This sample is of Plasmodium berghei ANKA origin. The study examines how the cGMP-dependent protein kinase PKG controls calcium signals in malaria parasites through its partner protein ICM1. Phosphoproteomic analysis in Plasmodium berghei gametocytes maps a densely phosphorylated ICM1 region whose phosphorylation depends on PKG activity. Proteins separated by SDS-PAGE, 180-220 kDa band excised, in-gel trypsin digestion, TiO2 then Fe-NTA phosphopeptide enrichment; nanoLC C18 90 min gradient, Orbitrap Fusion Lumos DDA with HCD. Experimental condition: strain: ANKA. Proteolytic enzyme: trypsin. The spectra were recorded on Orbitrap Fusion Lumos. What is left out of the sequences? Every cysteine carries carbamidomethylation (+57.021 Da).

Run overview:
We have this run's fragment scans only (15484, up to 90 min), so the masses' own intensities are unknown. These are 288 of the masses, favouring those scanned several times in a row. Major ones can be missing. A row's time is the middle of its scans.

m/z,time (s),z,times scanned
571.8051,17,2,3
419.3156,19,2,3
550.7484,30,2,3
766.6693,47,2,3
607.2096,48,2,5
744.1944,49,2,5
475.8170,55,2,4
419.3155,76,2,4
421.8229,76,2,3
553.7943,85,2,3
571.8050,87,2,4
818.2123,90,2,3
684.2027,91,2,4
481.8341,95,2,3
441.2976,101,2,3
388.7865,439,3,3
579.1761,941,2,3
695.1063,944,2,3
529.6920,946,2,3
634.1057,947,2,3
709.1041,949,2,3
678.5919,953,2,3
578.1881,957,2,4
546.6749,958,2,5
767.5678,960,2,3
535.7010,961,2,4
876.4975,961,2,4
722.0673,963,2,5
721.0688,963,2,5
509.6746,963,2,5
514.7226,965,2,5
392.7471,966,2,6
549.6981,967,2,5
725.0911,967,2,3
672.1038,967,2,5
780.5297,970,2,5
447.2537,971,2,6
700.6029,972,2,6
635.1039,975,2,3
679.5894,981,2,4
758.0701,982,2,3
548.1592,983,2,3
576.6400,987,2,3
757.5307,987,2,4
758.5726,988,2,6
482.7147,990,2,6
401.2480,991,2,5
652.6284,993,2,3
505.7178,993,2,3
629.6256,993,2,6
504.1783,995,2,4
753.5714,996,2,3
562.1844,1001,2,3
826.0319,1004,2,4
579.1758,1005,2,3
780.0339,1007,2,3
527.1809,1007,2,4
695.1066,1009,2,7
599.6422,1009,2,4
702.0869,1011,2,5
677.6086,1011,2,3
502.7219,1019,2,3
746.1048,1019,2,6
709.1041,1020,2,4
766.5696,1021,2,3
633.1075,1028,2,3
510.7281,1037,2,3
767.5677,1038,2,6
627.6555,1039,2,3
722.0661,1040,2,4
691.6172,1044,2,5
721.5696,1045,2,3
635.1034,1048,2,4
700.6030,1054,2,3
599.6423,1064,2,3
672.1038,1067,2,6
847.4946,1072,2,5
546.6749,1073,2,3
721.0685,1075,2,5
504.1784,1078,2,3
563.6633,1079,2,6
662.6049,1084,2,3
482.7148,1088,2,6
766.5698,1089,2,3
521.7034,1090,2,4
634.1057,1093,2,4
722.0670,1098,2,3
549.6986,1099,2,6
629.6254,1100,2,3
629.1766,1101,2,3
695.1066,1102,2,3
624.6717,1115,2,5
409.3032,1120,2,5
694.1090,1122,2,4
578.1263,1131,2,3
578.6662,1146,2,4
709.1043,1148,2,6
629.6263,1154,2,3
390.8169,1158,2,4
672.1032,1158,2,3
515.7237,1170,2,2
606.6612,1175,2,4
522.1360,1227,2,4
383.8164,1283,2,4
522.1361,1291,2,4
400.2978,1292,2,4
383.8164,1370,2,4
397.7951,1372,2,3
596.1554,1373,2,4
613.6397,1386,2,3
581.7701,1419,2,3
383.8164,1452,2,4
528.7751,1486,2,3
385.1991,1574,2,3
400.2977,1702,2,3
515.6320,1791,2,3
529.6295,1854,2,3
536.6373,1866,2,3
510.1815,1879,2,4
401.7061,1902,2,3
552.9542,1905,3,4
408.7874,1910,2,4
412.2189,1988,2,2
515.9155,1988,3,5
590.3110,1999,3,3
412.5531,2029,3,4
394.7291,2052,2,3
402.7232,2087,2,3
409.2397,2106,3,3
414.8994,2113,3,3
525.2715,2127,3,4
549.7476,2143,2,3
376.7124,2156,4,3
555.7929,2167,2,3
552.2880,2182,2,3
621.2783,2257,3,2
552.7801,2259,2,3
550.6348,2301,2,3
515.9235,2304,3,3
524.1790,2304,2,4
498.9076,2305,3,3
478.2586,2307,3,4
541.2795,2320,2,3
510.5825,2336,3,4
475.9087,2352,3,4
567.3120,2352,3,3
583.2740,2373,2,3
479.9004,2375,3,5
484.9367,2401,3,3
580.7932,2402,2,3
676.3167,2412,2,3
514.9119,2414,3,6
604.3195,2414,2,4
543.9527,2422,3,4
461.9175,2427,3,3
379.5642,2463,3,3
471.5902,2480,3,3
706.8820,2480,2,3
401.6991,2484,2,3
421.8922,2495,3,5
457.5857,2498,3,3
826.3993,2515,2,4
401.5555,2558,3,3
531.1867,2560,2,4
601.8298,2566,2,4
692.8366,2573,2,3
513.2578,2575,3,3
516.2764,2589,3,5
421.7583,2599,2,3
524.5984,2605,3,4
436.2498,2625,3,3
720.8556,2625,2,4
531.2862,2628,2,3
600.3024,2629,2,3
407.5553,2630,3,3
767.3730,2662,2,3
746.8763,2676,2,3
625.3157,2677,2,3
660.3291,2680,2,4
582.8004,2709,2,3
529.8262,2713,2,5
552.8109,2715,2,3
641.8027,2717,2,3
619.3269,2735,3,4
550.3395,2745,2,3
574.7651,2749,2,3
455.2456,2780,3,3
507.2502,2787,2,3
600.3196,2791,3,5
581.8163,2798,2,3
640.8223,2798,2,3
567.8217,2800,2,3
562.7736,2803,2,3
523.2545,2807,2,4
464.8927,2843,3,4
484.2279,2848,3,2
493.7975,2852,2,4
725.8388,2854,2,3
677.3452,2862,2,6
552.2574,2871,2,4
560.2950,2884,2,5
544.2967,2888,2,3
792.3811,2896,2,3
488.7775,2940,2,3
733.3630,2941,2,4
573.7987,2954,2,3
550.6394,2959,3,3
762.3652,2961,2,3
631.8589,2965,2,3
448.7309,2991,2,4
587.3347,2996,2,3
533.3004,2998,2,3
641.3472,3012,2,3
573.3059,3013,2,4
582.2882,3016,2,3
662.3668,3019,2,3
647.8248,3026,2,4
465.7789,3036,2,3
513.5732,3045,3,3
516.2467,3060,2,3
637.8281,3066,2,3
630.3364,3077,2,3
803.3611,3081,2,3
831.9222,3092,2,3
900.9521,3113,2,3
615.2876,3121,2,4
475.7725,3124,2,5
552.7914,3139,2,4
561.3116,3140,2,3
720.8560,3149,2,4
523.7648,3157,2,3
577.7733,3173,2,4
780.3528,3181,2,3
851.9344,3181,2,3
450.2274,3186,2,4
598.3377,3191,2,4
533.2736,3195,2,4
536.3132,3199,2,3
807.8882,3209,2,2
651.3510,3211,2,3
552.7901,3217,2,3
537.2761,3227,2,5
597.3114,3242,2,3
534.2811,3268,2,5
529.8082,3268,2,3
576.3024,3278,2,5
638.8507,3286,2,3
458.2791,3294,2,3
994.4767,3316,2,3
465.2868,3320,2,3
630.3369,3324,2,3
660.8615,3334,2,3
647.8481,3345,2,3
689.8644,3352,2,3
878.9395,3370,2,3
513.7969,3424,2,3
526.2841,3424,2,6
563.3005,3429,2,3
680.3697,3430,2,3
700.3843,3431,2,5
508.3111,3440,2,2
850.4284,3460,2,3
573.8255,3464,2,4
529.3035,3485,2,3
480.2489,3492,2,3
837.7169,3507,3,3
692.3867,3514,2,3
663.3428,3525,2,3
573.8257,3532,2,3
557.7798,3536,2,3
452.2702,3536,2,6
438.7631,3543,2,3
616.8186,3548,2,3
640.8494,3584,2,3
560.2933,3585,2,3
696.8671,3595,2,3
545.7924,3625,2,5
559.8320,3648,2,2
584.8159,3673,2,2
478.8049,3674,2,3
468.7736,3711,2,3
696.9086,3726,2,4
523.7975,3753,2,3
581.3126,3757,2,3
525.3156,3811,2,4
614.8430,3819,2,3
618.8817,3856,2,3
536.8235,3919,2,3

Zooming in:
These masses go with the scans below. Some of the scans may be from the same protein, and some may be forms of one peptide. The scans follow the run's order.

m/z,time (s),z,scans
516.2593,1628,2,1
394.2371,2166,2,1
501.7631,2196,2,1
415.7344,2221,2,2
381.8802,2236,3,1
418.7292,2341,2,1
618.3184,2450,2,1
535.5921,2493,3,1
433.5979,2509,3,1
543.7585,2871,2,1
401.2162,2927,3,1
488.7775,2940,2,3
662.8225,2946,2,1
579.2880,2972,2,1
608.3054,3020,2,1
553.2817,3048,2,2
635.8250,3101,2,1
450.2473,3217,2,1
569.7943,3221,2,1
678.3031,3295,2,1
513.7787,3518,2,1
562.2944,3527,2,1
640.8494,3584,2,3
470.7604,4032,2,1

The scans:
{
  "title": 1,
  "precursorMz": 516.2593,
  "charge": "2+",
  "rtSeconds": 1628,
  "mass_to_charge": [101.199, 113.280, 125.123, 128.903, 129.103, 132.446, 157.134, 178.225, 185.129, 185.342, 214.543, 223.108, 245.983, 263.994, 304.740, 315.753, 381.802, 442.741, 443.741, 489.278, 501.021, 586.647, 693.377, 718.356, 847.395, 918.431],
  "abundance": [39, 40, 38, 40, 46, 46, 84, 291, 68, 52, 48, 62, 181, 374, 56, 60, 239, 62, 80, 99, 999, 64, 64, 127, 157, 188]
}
Peak labels: 489.278 y4, 718.356 y6, 847.395 y7, 918.431 y8, 185.129 b2, 157.134 a2
Top hit: IAENDSINR
Assignment confidence: good

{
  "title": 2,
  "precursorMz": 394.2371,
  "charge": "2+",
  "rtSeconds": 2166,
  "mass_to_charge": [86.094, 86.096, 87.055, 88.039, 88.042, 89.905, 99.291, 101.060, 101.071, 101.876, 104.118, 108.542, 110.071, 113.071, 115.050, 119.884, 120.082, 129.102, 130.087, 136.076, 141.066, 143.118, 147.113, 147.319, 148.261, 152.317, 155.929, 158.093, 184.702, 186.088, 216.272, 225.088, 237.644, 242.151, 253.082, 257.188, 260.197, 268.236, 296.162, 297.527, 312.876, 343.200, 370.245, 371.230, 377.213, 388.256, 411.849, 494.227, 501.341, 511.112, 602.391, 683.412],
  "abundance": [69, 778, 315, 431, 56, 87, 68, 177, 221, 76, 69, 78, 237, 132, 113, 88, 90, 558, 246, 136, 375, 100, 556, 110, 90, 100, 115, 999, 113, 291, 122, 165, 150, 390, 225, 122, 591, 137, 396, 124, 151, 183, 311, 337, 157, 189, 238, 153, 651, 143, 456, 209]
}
Peak labels: 147.113 y1, 260.197 y2, 388.256 y3, 501.341 y4, 602.391 y5, 186.088 b2, 129.102 y1-H2O, 130.087 y1-NH3, 370.245 y3-H2O, 371.230 y3-NH3, 87.055 a1, 158.093 a2, 242.151 int. LQ, 343.200 int. TLQ, 86.096 Imm-L/I, 101.071 Imm-Q
Top hit: NATLQLK
Assignment confidence: firm

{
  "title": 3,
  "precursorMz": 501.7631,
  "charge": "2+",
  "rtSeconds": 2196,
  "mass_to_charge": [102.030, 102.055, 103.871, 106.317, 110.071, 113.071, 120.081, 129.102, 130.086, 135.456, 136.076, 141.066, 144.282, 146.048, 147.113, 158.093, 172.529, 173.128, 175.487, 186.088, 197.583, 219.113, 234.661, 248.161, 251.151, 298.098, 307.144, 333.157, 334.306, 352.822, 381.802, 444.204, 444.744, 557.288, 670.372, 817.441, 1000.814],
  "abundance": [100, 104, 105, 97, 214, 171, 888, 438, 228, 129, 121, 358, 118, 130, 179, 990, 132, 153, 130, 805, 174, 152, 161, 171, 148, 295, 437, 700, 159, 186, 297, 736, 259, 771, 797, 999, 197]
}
Peak labels: 147.113 y1, 307.144 y2, 444.204 y3, 557.288 y4, 670.372 y5, 817.441 y6, 444.744 y7++, 186.088 b2, 333.157 b3, 129.102 y1-H2O, 130.086 y1-NH3, 158.093 a2, 219.113 int. AF, 251.151 int. IH, 298.098 int. HC, 110.071 Imm-H, 120.081 Imm-F
Top hit: NAFIIHCK
Assignment confidence: firm

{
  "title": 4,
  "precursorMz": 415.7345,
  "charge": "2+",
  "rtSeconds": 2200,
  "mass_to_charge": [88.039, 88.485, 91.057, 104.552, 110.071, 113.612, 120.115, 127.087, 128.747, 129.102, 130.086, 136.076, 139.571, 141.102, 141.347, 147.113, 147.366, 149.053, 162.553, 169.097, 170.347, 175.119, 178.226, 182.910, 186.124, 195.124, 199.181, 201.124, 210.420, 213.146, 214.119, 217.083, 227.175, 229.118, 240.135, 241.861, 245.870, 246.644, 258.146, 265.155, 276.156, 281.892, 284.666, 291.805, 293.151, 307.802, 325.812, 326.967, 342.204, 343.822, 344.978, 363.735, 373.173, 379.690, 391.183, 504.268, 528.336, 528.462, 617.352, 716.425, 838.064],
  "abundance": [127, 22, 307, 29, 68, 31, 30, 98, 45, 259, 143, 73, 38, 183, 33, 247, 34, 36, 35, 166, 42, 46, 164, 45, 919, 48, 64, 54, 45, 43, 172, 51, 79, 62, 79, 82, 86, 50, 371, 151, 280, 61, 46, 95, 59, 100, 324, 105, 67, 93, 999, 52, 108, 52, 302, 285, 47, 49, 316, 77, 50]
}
Peak labels: 147.113 y1, 276.156 y2, 391.183 y3, 504.268 y4, 617.352 y5, 716.425 y6, 214.119 b2, 129.102 y1-H2O, 130.086 y1-NH3, 258.146 y2-H2O, 373.173 y3-H2O, 186.124 a2, 342.204 int. ILD, 88.039 Imm-D
Top hit: NVILDEK
Assignment confidence: firm

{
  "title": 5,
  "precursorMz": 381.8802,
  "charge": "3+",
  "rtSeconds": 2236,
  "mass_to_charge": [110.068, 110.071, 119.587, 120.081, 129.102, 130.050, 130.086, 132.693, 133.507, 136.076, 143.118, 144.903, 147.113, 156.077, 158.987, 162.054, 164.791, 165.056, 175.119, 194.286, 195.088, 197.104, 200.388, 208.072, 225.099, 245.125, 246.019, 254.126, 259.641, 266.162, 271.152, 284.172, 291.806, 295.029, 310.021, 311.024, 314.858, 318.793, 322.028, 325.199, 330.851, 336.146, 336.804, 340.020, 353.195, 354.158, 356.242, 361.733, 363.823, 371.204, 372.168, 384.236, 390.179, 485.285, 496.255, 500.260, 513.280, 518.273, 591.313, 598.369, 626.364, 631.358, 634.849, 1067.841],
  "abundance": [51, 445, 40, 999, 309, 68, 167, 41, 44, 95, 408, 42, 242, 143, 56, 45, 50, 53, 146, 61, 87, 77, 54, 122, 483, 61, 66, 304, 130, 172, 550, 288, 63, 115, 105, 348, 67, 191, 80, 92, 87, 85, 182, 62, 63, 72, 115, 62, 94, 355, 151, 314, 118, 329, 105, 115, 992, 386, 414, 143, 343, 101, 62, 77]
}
Peak labels: 147.113 y1, 284.172 y2, 371.204 y3, 518.273 y4, 259.641 y4++, 631.358 y5, 271.152 b2, 384.236 b3, 513.280 b4, 626.364 b5, 129.102 y1-H2O, 130.086 y1-NH3, 266.162 y2-H2O, 353.195 y3-H2O, 500.260 y4-H2O, 254.126 b2-NH3, 496.255 b4-NH3, 356.242 a3, 485.285 a4, 598.369 a5, 197.104 int. SH-CO, 225.099 int. SH, 354.158 int. FSH-H2O, 372.168 int. FSH, 110.071 Imm-H, 120.081 Imm-F
Top hit: NRLELFSHK
Assignment confidence: firm

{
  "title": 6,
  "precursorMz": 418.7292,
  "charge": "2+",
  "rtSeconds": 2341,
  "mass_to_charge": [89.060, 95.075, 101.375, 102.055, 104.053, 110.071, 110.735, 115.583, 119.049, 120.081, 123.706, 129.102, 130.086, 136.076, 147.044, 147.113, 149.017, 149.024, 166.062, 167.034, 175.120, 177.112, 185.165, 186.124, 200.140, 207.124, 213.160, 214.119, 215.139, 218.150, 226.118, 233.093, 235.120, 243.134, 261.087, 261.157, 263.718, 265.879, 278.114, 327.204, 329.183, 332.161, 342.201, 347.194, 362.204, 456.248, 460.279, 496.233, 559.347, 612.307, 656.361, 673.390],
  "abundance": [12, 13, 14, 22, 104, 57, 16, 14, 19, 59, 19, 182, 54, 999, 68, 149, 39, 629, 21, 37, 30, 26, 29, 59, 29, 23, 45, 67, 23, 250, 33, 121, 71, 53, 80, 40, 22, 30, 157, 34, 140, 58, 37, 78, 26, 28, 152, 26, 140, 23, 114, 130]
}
Peak labels: 147.113 y1, 218.150 y2, 347.194 y3, 460.279 y4, 559.347 y5, 673.390 y6, 278.114 b2, 129.102 y1-H2O, 130.086 y1-NH3, 200.140 y2-H2O, 329.183 y3-H2O, 656.361 y6-NH3, 261.087 b2-NH3, 185.165 int. VL-CO, 186.124 int. NV-CO, 213.160 int. VL, 214.119 int. NV, 215.139 int. LE-CO, 243.134 int. LE, 327.204 int. NVL, 342.201 int. VLE, 456.248 int. NVLE, 102.055 Imm-E, 136.076 Imm-Y
Top hit: YNVLEAK
Assignment confidence: firm

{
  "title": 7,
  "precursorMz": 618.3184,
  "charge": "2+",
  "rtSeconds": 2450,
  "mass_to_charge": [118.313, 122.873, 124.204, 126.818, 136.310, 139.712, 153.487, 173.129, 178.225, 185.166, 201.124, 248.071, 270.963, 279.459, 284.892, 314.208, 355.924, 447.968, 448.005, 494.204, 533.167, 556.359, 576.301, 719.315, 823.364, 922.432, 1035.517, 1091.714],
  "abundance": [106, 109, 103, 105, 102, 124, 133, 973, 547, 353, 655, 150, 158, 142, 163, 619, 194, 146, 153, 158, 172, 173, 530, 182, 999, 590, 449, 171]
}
Peak labels: 576.301 y6, 823.364 y8, 922.432 y9, 1035.517 y10, 201.124 b2, 314.208 b3, 173.129 a2, 248.071 int. SC
Top hit: SILVSCPTSSGK
Assignment confidence: good

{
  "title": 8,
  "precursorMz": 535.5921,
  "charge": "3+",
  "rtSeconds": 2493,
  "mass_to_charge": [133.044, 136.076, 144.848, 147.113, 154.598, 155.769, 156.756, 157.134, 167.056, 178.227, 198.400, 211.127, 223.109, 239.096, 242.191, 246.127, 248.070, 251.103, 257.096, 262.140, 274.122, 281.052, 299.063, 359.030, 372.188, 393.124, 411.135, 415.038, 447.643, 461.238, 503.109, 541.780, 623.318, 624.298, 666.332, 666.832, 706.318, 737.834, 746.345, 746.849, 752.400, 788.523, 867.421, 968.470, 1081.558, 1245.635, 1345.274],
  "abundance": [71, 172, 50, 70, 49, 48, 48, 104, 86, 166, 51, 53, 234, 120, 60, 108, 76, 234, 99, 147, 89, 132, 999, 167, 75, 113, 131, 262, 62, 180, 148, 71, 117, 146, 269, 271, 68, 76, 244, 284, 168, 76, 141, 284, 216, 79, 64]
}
Peak labels: 147.113 y1, 262.140 y2, 461.238 y4, 624.298 y5, 752.400 y6, 867.421 y7, 968.470 y8, 1081.558 y9, 666.332 y11++, 746.345 y12++, 274.122 b2, 372.188 y3-H2O, 737.834 y12-NH3++, 246.127 a2, 393.124 int. CSY-H2O, 411.135 int. CSY, 133.044 Imm-C(cam), 136.076 Imm-Y, 666.832 y11++ M+1, 746.849 y12++ M+1
Top hit: LCSYLTDKYAQDK
Assignment confidence: firm

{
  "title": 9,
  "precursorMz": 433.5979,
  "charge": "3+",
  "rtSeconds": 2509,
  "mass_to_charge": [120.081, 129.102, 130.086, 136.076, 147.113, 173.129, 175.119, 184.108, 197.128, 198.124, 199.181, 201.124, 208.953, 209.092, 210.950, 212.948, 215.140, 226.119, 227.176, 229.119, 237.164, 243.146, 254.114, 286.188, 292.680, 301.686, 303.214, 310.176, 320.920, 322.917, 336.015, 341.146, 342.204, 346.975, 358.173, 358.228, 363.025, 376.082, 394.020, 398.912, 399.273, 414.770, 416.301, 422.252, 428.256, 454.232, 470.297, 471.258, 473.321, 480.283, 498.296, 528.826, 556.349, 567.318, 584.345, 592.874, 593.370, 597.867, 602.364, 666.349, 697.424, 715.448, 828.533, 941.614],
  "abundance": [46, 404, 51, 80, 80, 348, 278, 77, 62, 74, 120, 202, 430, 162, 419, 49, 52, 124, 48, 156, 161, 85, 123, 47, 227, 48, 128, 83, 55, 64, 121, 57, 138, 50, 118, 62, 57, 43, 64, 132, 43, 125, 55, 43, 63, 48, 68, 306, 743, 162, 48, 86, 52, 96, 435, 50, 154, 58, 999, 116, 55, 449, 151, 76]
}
Peak labels: 175.119 y1, 303.214 y2, 416.301 y3, 473.321 y4, 237.164 y4++, 602.364 y5, 301.686 y5++, 715.448 y6, 358.228 y6++, 828.533 y7, 414.770 y7++, 941.614 y8, 528.826 y9++, 592.874 y10++, 243.146 b2, 358.173 b3, 471.258 b4, 584.345 b5, 697.424 b6, 286.188 y2-NH3, 399.273 y3-NH3, 292.680 y5-H2O++, 226.119 b2-NH3, 341.146 b3-NH3, 454.232 b4-NH3, 567.318 b5-NH3, 556.349 a5, 199.181 int. IL-CO, 201.124 int. DI-CO, 227.176 int. IL, 229.119 int. DI, 342.204 int. DIL, 470.297 int. KDIL
Top hit: NKDILIEGLKR
Assignment confidence: firm

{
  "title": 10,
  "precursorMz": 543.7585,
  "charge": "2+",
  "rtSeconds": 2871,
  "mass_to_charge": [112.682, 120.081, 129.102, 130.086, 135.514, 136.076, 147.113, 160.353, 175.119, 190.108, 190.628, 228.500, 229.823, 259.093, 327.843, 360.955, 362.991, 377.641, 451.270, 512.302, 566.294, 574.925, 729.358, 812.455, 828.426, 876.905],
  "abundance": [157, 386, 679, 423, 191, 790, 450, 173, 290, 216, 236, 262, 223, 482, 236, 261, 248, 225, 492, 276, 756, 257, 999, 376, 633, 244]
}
Peak labels: 175.119 y1, 451.270 y3, 566.294 y4, 729.358 y5, 828.426 y6, 259.093 b2, 136.076 Imm-Y
Top hit: EEVYDIYR
Assignment confidence: firm

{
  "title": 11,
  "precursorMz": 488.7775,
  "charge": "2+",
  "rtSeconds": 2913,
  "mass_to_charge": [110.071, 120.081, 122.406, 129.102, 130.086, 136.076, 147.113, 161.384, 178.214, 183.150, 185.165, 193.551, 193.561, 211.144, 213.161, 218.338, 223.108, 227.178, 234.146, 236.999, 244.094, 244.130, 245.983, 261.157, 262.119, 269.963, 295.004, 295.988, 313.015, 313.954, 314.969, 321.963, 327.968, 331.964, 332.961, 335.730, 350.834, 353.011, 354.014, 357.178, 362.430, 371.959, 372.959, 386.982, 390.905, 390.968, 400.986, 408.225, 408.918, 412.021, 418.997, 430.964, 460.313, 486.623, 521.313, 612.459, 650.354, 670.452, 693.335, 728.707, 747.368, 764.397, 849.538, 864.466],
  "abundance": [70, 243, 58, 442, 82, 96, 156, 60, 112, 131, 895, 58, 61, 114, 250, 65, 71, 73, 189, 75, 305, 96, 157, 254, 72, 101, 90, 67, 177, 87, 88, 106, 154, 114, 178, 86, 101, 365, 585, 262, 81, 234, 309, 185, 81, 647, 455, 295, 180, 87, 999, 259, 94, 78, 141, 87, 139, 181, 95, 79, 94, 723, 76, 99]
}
Peak labels: 147.113 y1, 261.157 y2, 408.225 y3, 521.313 y4, 650.354 y5, 764.397 y6, 213.161 b2, 129.102 y1-H2O, 130.086 y1-NH3, 244.130 y2-NH3, 747.368 y6-NH3, 185.165 a2, 357.178 int. NEI, 120.081 Imm-F
Top hit: LVNEIFNK
Assignment confidence: firm

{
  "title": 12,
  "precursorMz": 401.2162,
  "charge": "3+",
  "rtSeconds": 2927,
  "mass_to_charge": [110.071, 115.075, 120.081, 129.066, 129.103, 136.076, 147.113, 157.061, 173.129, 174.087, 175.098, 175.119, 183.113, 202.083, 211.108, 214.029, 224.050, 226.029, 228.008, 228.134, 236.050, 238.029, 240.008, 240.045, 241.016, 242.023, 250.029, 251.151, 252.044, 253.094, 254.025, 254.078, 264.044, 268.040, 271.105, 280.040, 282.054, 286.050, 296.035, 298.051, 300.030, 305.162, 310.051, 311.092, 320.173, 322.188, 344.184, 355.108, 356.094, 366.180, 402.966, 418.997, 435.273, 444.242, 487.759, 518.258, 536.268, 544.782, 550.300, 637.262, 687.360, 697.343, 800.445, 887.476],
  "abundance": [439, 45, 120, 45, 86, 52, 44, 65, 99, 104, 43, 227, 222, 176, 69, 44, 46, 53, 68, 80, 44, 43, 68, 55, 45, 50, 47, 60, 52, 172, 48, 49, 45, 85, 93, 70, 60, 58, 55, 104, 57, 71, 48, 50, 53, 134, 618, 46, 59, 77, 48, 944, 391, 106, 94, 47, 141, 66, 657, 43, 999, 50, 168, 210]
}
Peak labels: 175.119 y1, 322.188 y2, 435.273 y3, 550.300 y4, 687.360 y5, 344.184 y5++, 800.445 y6, 887.476 y7, 444.242 y7++, 487.759 y8++, 544.782 y9++, 228.134 b2, 305.162 y2-NH3, 536.268 y9-NH3++, 211.108 b2-NH3, 174.087 int. NS-CO, 202.083 int. NS, 251.151 int. IH, 253.094 int. HD, 366.180 int. IHD, 110.071 Imm-H, 120.081 Imm-F
Top hit: LNSSIHDIFR
Assignment confidence: firm

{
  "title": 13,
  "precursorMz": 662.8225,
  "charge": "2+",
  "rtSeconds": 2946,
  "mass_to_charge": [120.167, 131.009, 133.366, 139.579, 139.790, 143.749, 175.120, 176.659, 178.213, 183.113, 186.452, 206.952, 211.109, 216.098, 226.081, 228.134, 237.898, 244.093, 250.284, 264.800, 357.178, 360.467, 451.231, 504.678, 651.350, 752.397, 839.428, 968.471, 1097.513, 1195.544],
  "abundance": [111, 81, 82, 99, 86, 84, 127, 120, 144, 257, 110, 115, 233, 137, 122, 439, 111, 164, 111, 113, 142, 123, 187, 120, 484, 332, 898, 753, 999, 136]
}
Peak labels: 175.120 y1, 451.231 y3, 651.350 y5, 752.397 y6, 839.428 y7, 968.471 y8, 1097.513 y9, 228.134 b2, 357.178 b3, 211.109 b2-NH3, 216.098 int. NE-CO, 226.081 int. NE-H2O, 244.093 int. NE
Top hit: LNEESTSLFER
Assignment confidence: firm

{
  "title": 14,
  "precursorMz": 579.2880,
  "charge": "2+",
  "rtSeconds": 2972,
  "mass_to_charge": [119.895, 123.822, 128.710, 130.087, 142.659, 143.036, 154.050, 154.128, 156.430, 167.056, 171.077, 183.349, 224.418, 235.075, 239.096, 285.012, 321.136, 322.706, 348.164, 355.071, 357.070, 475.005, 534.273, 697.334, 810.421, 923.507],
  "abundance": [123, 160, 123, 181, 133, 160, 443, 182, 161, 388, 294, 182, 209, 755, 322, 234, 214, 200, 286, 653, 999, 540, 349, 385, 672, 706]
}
Peak labels: 534.273 y4, 697.334 y5, 810.421 y6, 923.507 y7, 235.075 b2, 348.164 b3, 130.087 y1-NH3, 171.077 b2-CH4SO
Top hit: SM[Oxidation]LLYNCLK
Assignment confidence: firm

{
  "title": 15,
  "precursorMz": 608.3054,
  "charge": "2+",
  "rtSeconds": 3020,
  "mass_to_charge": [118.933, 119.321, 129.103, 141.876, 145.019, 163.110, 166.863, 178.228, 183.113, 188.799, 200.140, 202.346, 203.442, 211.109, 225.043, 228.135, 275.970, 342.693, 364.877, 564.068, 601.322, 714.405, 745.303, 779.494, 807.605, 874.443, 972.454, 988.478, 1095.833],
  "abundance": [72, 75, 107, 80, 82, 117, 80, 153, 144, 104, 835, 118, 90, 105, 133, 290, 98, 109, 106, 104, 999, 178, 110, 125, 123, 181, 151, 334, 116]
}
Peak labels: 601.322 y5, 714.405 y6, 874.443 y7, 988.478 y8, 228.135 b2, 129.103 y1-H2O, 211.109 b2-NH3, 200.140 a2
Top hit: NLNCIPDIEK
Assignment confidence: good

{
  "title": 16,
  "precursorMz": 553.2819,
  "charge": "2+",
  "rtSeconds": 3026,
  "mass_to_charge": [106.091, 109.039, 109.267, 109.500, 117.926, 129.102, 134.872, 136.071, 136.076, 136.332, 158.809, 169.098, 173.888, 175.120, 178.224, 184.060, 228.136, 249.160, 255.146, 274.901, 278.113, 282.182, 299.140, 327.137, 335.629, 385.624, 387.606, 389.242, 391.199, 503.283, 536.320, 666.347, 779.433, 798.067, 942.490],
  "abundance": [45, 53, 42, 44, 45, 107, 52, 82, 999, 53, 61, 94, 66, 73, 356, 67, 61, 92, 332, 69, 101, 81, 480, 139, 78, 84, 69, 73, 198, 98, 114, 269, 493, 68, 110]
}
Peak labels: 389.242 y3, 503.283 y4, 666.347 y5, 779.433 y6, 942.490 y7, 327.137 b2, 129.102 y1-H2O, 299.140 a2, 228.136 int. NI, 278.113 int. YN, 391.199 int. IYN, 136.076 Imm-Y
Top hit: YYIYNIEK
Assignment confidence: firm

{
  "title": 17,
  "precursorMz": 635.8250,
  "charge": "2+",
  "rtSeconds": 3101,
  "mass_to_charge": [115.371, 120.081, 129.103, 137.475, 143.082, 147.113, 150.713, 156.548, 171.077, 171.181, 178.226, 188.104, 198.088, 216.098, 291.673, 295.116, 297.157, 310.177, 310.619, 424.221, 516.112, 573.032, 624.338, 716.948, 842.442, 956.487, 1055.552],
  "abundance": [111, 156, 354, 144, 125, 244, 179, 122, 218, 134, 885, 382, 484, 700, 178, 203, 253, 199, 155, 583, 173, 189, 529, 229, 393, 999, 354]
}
Peak labels: 147.113 y1, 310.177 y2, 424.221 y3, 624.338 y5, 842.442 y7, 956.487 y8, 1055.552 y9, 216.098 b2, 129.103 y1-H2O, 198.088 b2-H2O, 297.157 b3-H2O, 188.104 a2, 120.081 Imm-F
Top hit: NTVNAFSINYK
Assignment confidence: firm

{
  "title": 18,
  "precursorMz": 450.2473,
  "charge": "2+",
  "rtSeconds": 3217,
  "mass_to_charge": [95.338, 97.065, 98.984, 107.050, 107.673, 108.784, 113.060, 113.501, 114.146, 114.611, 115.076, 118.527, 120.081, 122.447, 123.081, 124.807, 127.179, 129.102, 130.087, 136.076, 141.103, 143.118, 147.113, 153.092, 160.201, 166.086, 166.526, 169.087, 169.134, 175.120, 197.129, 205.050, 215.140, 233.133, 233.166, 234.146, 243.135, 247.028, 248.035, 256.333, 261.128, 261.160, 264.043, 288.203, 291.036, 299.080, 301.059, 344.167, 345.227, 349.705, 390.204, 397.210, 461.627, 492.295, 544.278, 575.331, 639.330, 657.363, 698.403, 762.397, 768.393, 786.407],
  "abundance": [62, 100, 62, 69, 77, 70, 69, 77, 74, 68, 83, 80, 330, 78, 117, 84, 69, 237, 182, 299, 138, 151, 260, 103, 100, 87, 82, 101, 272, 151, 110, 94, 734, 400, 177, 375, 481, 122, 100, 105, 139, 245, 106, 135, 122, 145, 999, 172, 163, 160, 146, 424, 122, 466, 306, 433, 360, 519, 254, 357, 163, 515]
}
Peak labels: 147.113 y1, 234.146 y2, 397.210 y3, 544.278 y4, 657.363 y5, 786.407 y6, 243.135 b2, 129.102 y1-H2O, 130.087 y1-NH3, 768.393 y6-H2O, 215.140 a2, 390.204 int. ELF, 120.081 Imm-F, 136.076 Imm-Y
Top hit: IELFYSK
Assignment confidence: firm

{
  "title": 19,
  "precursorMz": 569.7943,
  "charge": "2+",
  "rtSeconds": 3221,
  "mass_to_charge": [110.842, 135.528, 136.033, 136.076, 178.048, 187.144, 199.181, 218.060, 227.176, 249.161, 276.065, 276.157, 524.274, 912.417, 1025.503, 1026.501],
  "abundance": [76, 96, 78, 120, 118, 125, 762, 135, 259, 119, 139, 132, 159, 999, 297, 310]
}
Peak labels: 276.157 y2, 524.274 y4, 912.417 y7, 1025.503 y8, 227.176 b2, 199.181 a2, 276.065 int. DC, 1026.501 y8 M+1
Top hit: IIDCITFEK
Assignment confidence: firm

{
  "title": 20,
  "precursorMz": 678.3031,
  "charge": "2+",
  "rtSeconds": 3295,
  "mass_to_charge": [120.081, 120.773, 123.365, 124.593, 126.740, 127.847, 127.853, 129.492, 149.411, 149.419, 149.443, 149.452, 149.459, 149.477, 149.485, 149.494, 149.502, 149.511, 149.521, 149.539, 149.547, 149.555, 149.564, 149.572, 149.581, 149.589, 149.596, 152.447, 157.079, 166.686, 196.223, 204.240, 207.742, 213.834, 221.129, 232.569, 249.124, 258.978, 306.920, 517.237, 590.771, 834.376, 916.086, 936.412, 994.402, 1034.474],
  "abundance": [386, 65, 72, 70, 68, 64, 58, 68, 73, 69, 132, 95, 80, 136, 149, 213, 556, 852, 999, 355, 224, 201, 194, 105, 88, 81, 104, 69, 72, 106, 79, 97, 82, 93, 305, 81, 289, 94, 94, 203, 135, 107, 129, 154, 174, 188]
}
Peak labels: 834.376 y6, 994.402 y7, 249.124 b2, 221.129 a2, 120.081 Imm-F
Top hit: TFICYYVM[Oxidation]DK
Assignment confidence: tentative

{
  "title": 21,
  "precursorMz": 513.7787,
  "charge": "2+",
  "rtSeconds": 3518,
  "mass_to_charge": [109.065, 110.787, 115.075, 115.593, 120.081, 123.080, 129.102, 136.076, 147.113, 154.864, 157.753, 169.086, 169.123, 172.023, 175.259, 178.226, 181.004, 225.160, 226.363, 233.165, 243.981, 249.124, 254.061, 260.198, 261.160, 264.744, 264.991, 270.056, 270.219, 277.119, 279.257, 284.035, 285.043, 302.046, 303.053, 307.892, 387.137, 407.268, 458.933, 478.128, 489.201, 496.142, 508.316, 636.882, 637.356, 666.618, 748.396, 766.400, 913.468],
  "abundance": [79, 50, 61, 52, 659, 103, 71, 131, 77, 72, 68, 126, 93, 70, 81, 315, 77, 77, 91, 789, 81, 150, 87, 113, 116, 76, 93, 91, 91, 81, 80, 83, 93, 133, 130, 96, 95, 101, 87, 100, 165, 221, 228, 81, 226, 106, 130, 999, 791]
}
Peak labels: 147.113 y1, 260.198 y2, 407.268 y3, 508.316 y4, 637.356 y5, 766.400 y6, 913.468 y7, 261.160 b2, 129.102 y1-H2O, 748.396 y6-H2O, 233.165 a2, 249.124 int. TF, 277.119 int. FE, 120.081 Imm-F
Top hit: IFEETFLK
Assignment confidence: firm

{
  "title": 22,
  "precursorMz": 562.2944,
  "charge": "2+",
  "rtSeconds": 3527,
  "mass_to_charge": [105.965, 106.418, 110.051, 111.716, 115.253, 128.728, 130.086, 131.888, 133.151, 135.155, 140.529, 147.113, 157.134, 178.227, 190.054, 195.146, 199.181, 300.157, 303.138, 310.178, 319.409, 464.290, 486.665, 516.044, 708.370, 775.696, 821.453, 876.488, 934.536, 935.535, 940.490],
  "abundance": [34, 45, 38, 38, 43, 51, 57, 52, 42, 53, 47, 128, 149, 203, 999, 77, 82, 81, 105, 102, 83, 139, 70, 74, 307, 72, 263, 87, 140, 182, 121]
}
Peak labels: 147.113 y1, 310.178 y2, 708.370 y6, 821.453 y7, 934.536 y8, 190.054 b1, 303.138 b2, 130.086 y1-NH3
Top hit: [Acetyl]-M[Oxidation]ILANNVYK
Assignment confidence: firm

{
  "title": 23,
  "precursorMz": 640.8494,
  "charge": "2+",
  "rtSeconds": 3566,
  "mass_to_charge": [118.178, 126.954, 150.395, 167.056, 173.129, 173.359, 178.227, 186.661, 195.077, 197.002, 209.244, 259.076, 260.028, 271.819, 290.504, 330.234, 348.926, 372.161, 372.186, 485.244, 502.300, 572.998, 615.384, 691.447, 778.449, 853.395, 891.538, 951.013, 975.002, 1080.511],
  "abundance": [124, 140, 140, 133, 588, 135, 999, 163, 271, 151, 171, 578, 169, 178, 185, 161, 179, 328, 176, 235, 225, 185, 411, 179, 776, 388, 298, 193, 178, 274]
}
Peak labels: 502.300 y4, 615.384 y5, 778.449 y6, 891.538 y7, 372.186 y3-NH3, 259.076 b2-H2O, 372.161 b3-H2O, 485.244 b4-H2O
Top hit: EM[Oxidation]IIYLIQNK
Assignment confidence: good

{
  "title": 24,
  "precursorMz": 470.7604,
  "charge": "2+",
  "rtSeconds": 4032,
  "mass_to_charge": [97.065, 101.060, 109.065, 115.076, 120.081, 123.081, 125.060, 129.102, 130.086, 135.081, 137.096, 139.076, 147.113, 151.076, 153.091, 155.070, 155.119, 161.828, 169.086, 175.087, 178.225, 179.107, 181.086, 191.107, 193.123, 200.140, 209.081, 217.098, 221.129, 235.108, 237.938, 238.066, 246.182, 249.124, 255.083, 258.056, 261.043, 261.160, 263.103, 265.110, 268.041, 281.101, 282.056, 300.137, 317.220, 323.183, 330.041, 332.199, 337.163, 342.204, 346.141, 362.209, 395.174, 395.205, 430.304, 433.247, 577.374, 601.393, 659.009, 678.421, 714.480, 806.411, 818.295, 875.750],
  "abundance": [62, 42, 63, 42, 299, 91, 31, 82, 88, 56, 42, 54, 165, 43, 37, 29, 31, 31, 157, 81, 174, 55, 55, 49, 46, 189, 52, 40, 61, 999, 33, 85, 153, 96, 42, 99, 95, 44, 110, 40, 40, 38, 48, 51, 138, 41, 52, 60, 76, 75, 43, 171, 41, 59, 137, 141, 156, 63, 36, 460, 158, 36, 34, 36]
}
Peak labels: 147.113 y1, 246.182 y2, 317.220 y3, 430.304 y4, 577.374 y5, 678.421 y6, 263.103 b2, 129.102 y1-H2O, 130.086 y1-NH3, 346.141 b3-H2O, 235.108 a2, 221.129 int. FT-CO, 249.124 int. FT, 261.160 int. FL, 332.199 int. FLA, 362.209 int. TFL, 433.247 int. TFLA, 120.081 Imm-F
Top hit: DFTFLAVK
Assignment confidence: firm

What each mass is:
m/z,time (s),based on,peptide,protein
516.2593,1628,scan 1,IAENDSINR,"ATP-dependent RNA helicase DDX60, putative (A0A509AKV6)"
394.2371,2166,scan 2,NATLQLK,"ATP-dependent RNA helicase DDX60, putative (A0A509AKV6)"
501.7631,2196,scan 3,NAFIIHCK,"ATP-dependent RNA helicase DDX60, putative (A0A509AKV6)"
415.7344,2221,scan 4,NVILDEK,"ATP-dependent RNA helicase DDX60, putative (A0A509AKV6)"
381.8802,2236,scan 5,NRLELFSHK,"ATP-dependent RNA helicase DDX60, putative (A0A509AKV6)"
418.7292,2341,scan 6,YNVLEAK,"ATP-dependent RNA helicase DDX60, putative (A0A509AKV6)"
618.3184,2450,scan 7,SILVSCPTSSGK,"ATP-dependent RNA helicase DDX60, putative (A0A509AKV6)"
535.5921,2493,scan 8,LCSYLTDKYAQDK,"ATP-dependent RNA helicase DDX60, putative (A0A509AKV6)"
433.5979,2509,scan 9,NKDILIEGLKR,"ATP-dependent RNA helicase DDX60, putative (A0A509AKV6)"
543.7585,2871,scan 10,EEVYDIYR,"ATP-dependent RNA helicase DDX60, putative (A0A509AKV6)"
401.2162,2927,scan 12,LNSSIHDIFR,"ATP-dependent RNA helicase DDX60, putative (A0A509AKV6)"
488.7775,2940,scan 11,LVNEIFNK,"ATP-dependent RNA helicase DDX60, putative (A0A509AKV6)"
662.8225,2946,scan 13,LNEESTSLFER,"ATP-dependent RNA helicase DDX60, putative (A0A509AKV6)"
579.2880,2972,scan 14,SM[Oxidation]LLYNCLK,"ATP-dependent RNA helicase DDX60, putative (A0A509AKV6)"
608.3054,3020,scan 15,NLNCIPDIEK,"ATP-dependent RNA helicase DDX60, putative (A0A509AKV6)"
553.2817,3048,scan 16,YYIYNIEK,"ATP-dependent RNA helicase DDX60, putative (A0A509AKV6)"
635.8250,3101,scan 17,NTVNAFSINYK,"ATP-dependent RNA helicase DDX60, putative (A0A509AKV6)"
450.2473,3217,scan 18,IELFYSK,"ATP-dependent RNA helicase DDX60, putative (A0A509AKV6)"
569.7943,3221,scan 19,IIDCITFEK,"ATP-dependent RNA helicase DDX60, putative (A0A509AKV6)"
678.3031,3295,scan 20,TFICYYVM[Oxidation]DK (only a guess),"ATP-dependent RNA helicase DDX60, putative (A0A509AKV6), if the peptide is right"
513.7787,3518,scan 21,IFEETFLK,"ATP-dependent RNA helicase DDX60, putative (A0A509AKV6)"
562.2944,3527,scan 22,[Acetyl]-M[Oxidation]ILANNVYK,"ATP-dependent RNA helicase DDX60, putative (A0A509AKV6)"
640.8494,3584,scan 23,EM[Oxidation]IIYLIQNK,"ATP-dependent RNA helicase DDX60, putative (A0A509AKV6)"
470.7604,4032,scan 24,DFTFLAVK,"ATP-dependent RNA helicase DDX60, putative (A0A509AKV6)"

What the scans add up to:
- Scans 1, 2, 3, 4, 5, 6, 7, 8, 9, 10, 11, 12, 13, 14, 15, 16, 17, 18, 19, 21, 22, 23 and 24: 23 peptides of ATP-dependent RNA helicase DDX60, putative (PBANKA_0418000, A0A509AKV6). These scans cover residues 1-9, 21-29, 59-75, 170-177, 312-322, 332-342, 431-438, 454-463, 701-708, 768-775, 796-803, 896-902, 944-950, 990-997, 1175-1186, 1240-1252, 1457-1466, 1560-1566, 1744-1754, 1867-1875, 2126-2134 and 2183-2191 of its 2420 residues. Scan 20 may belong here too.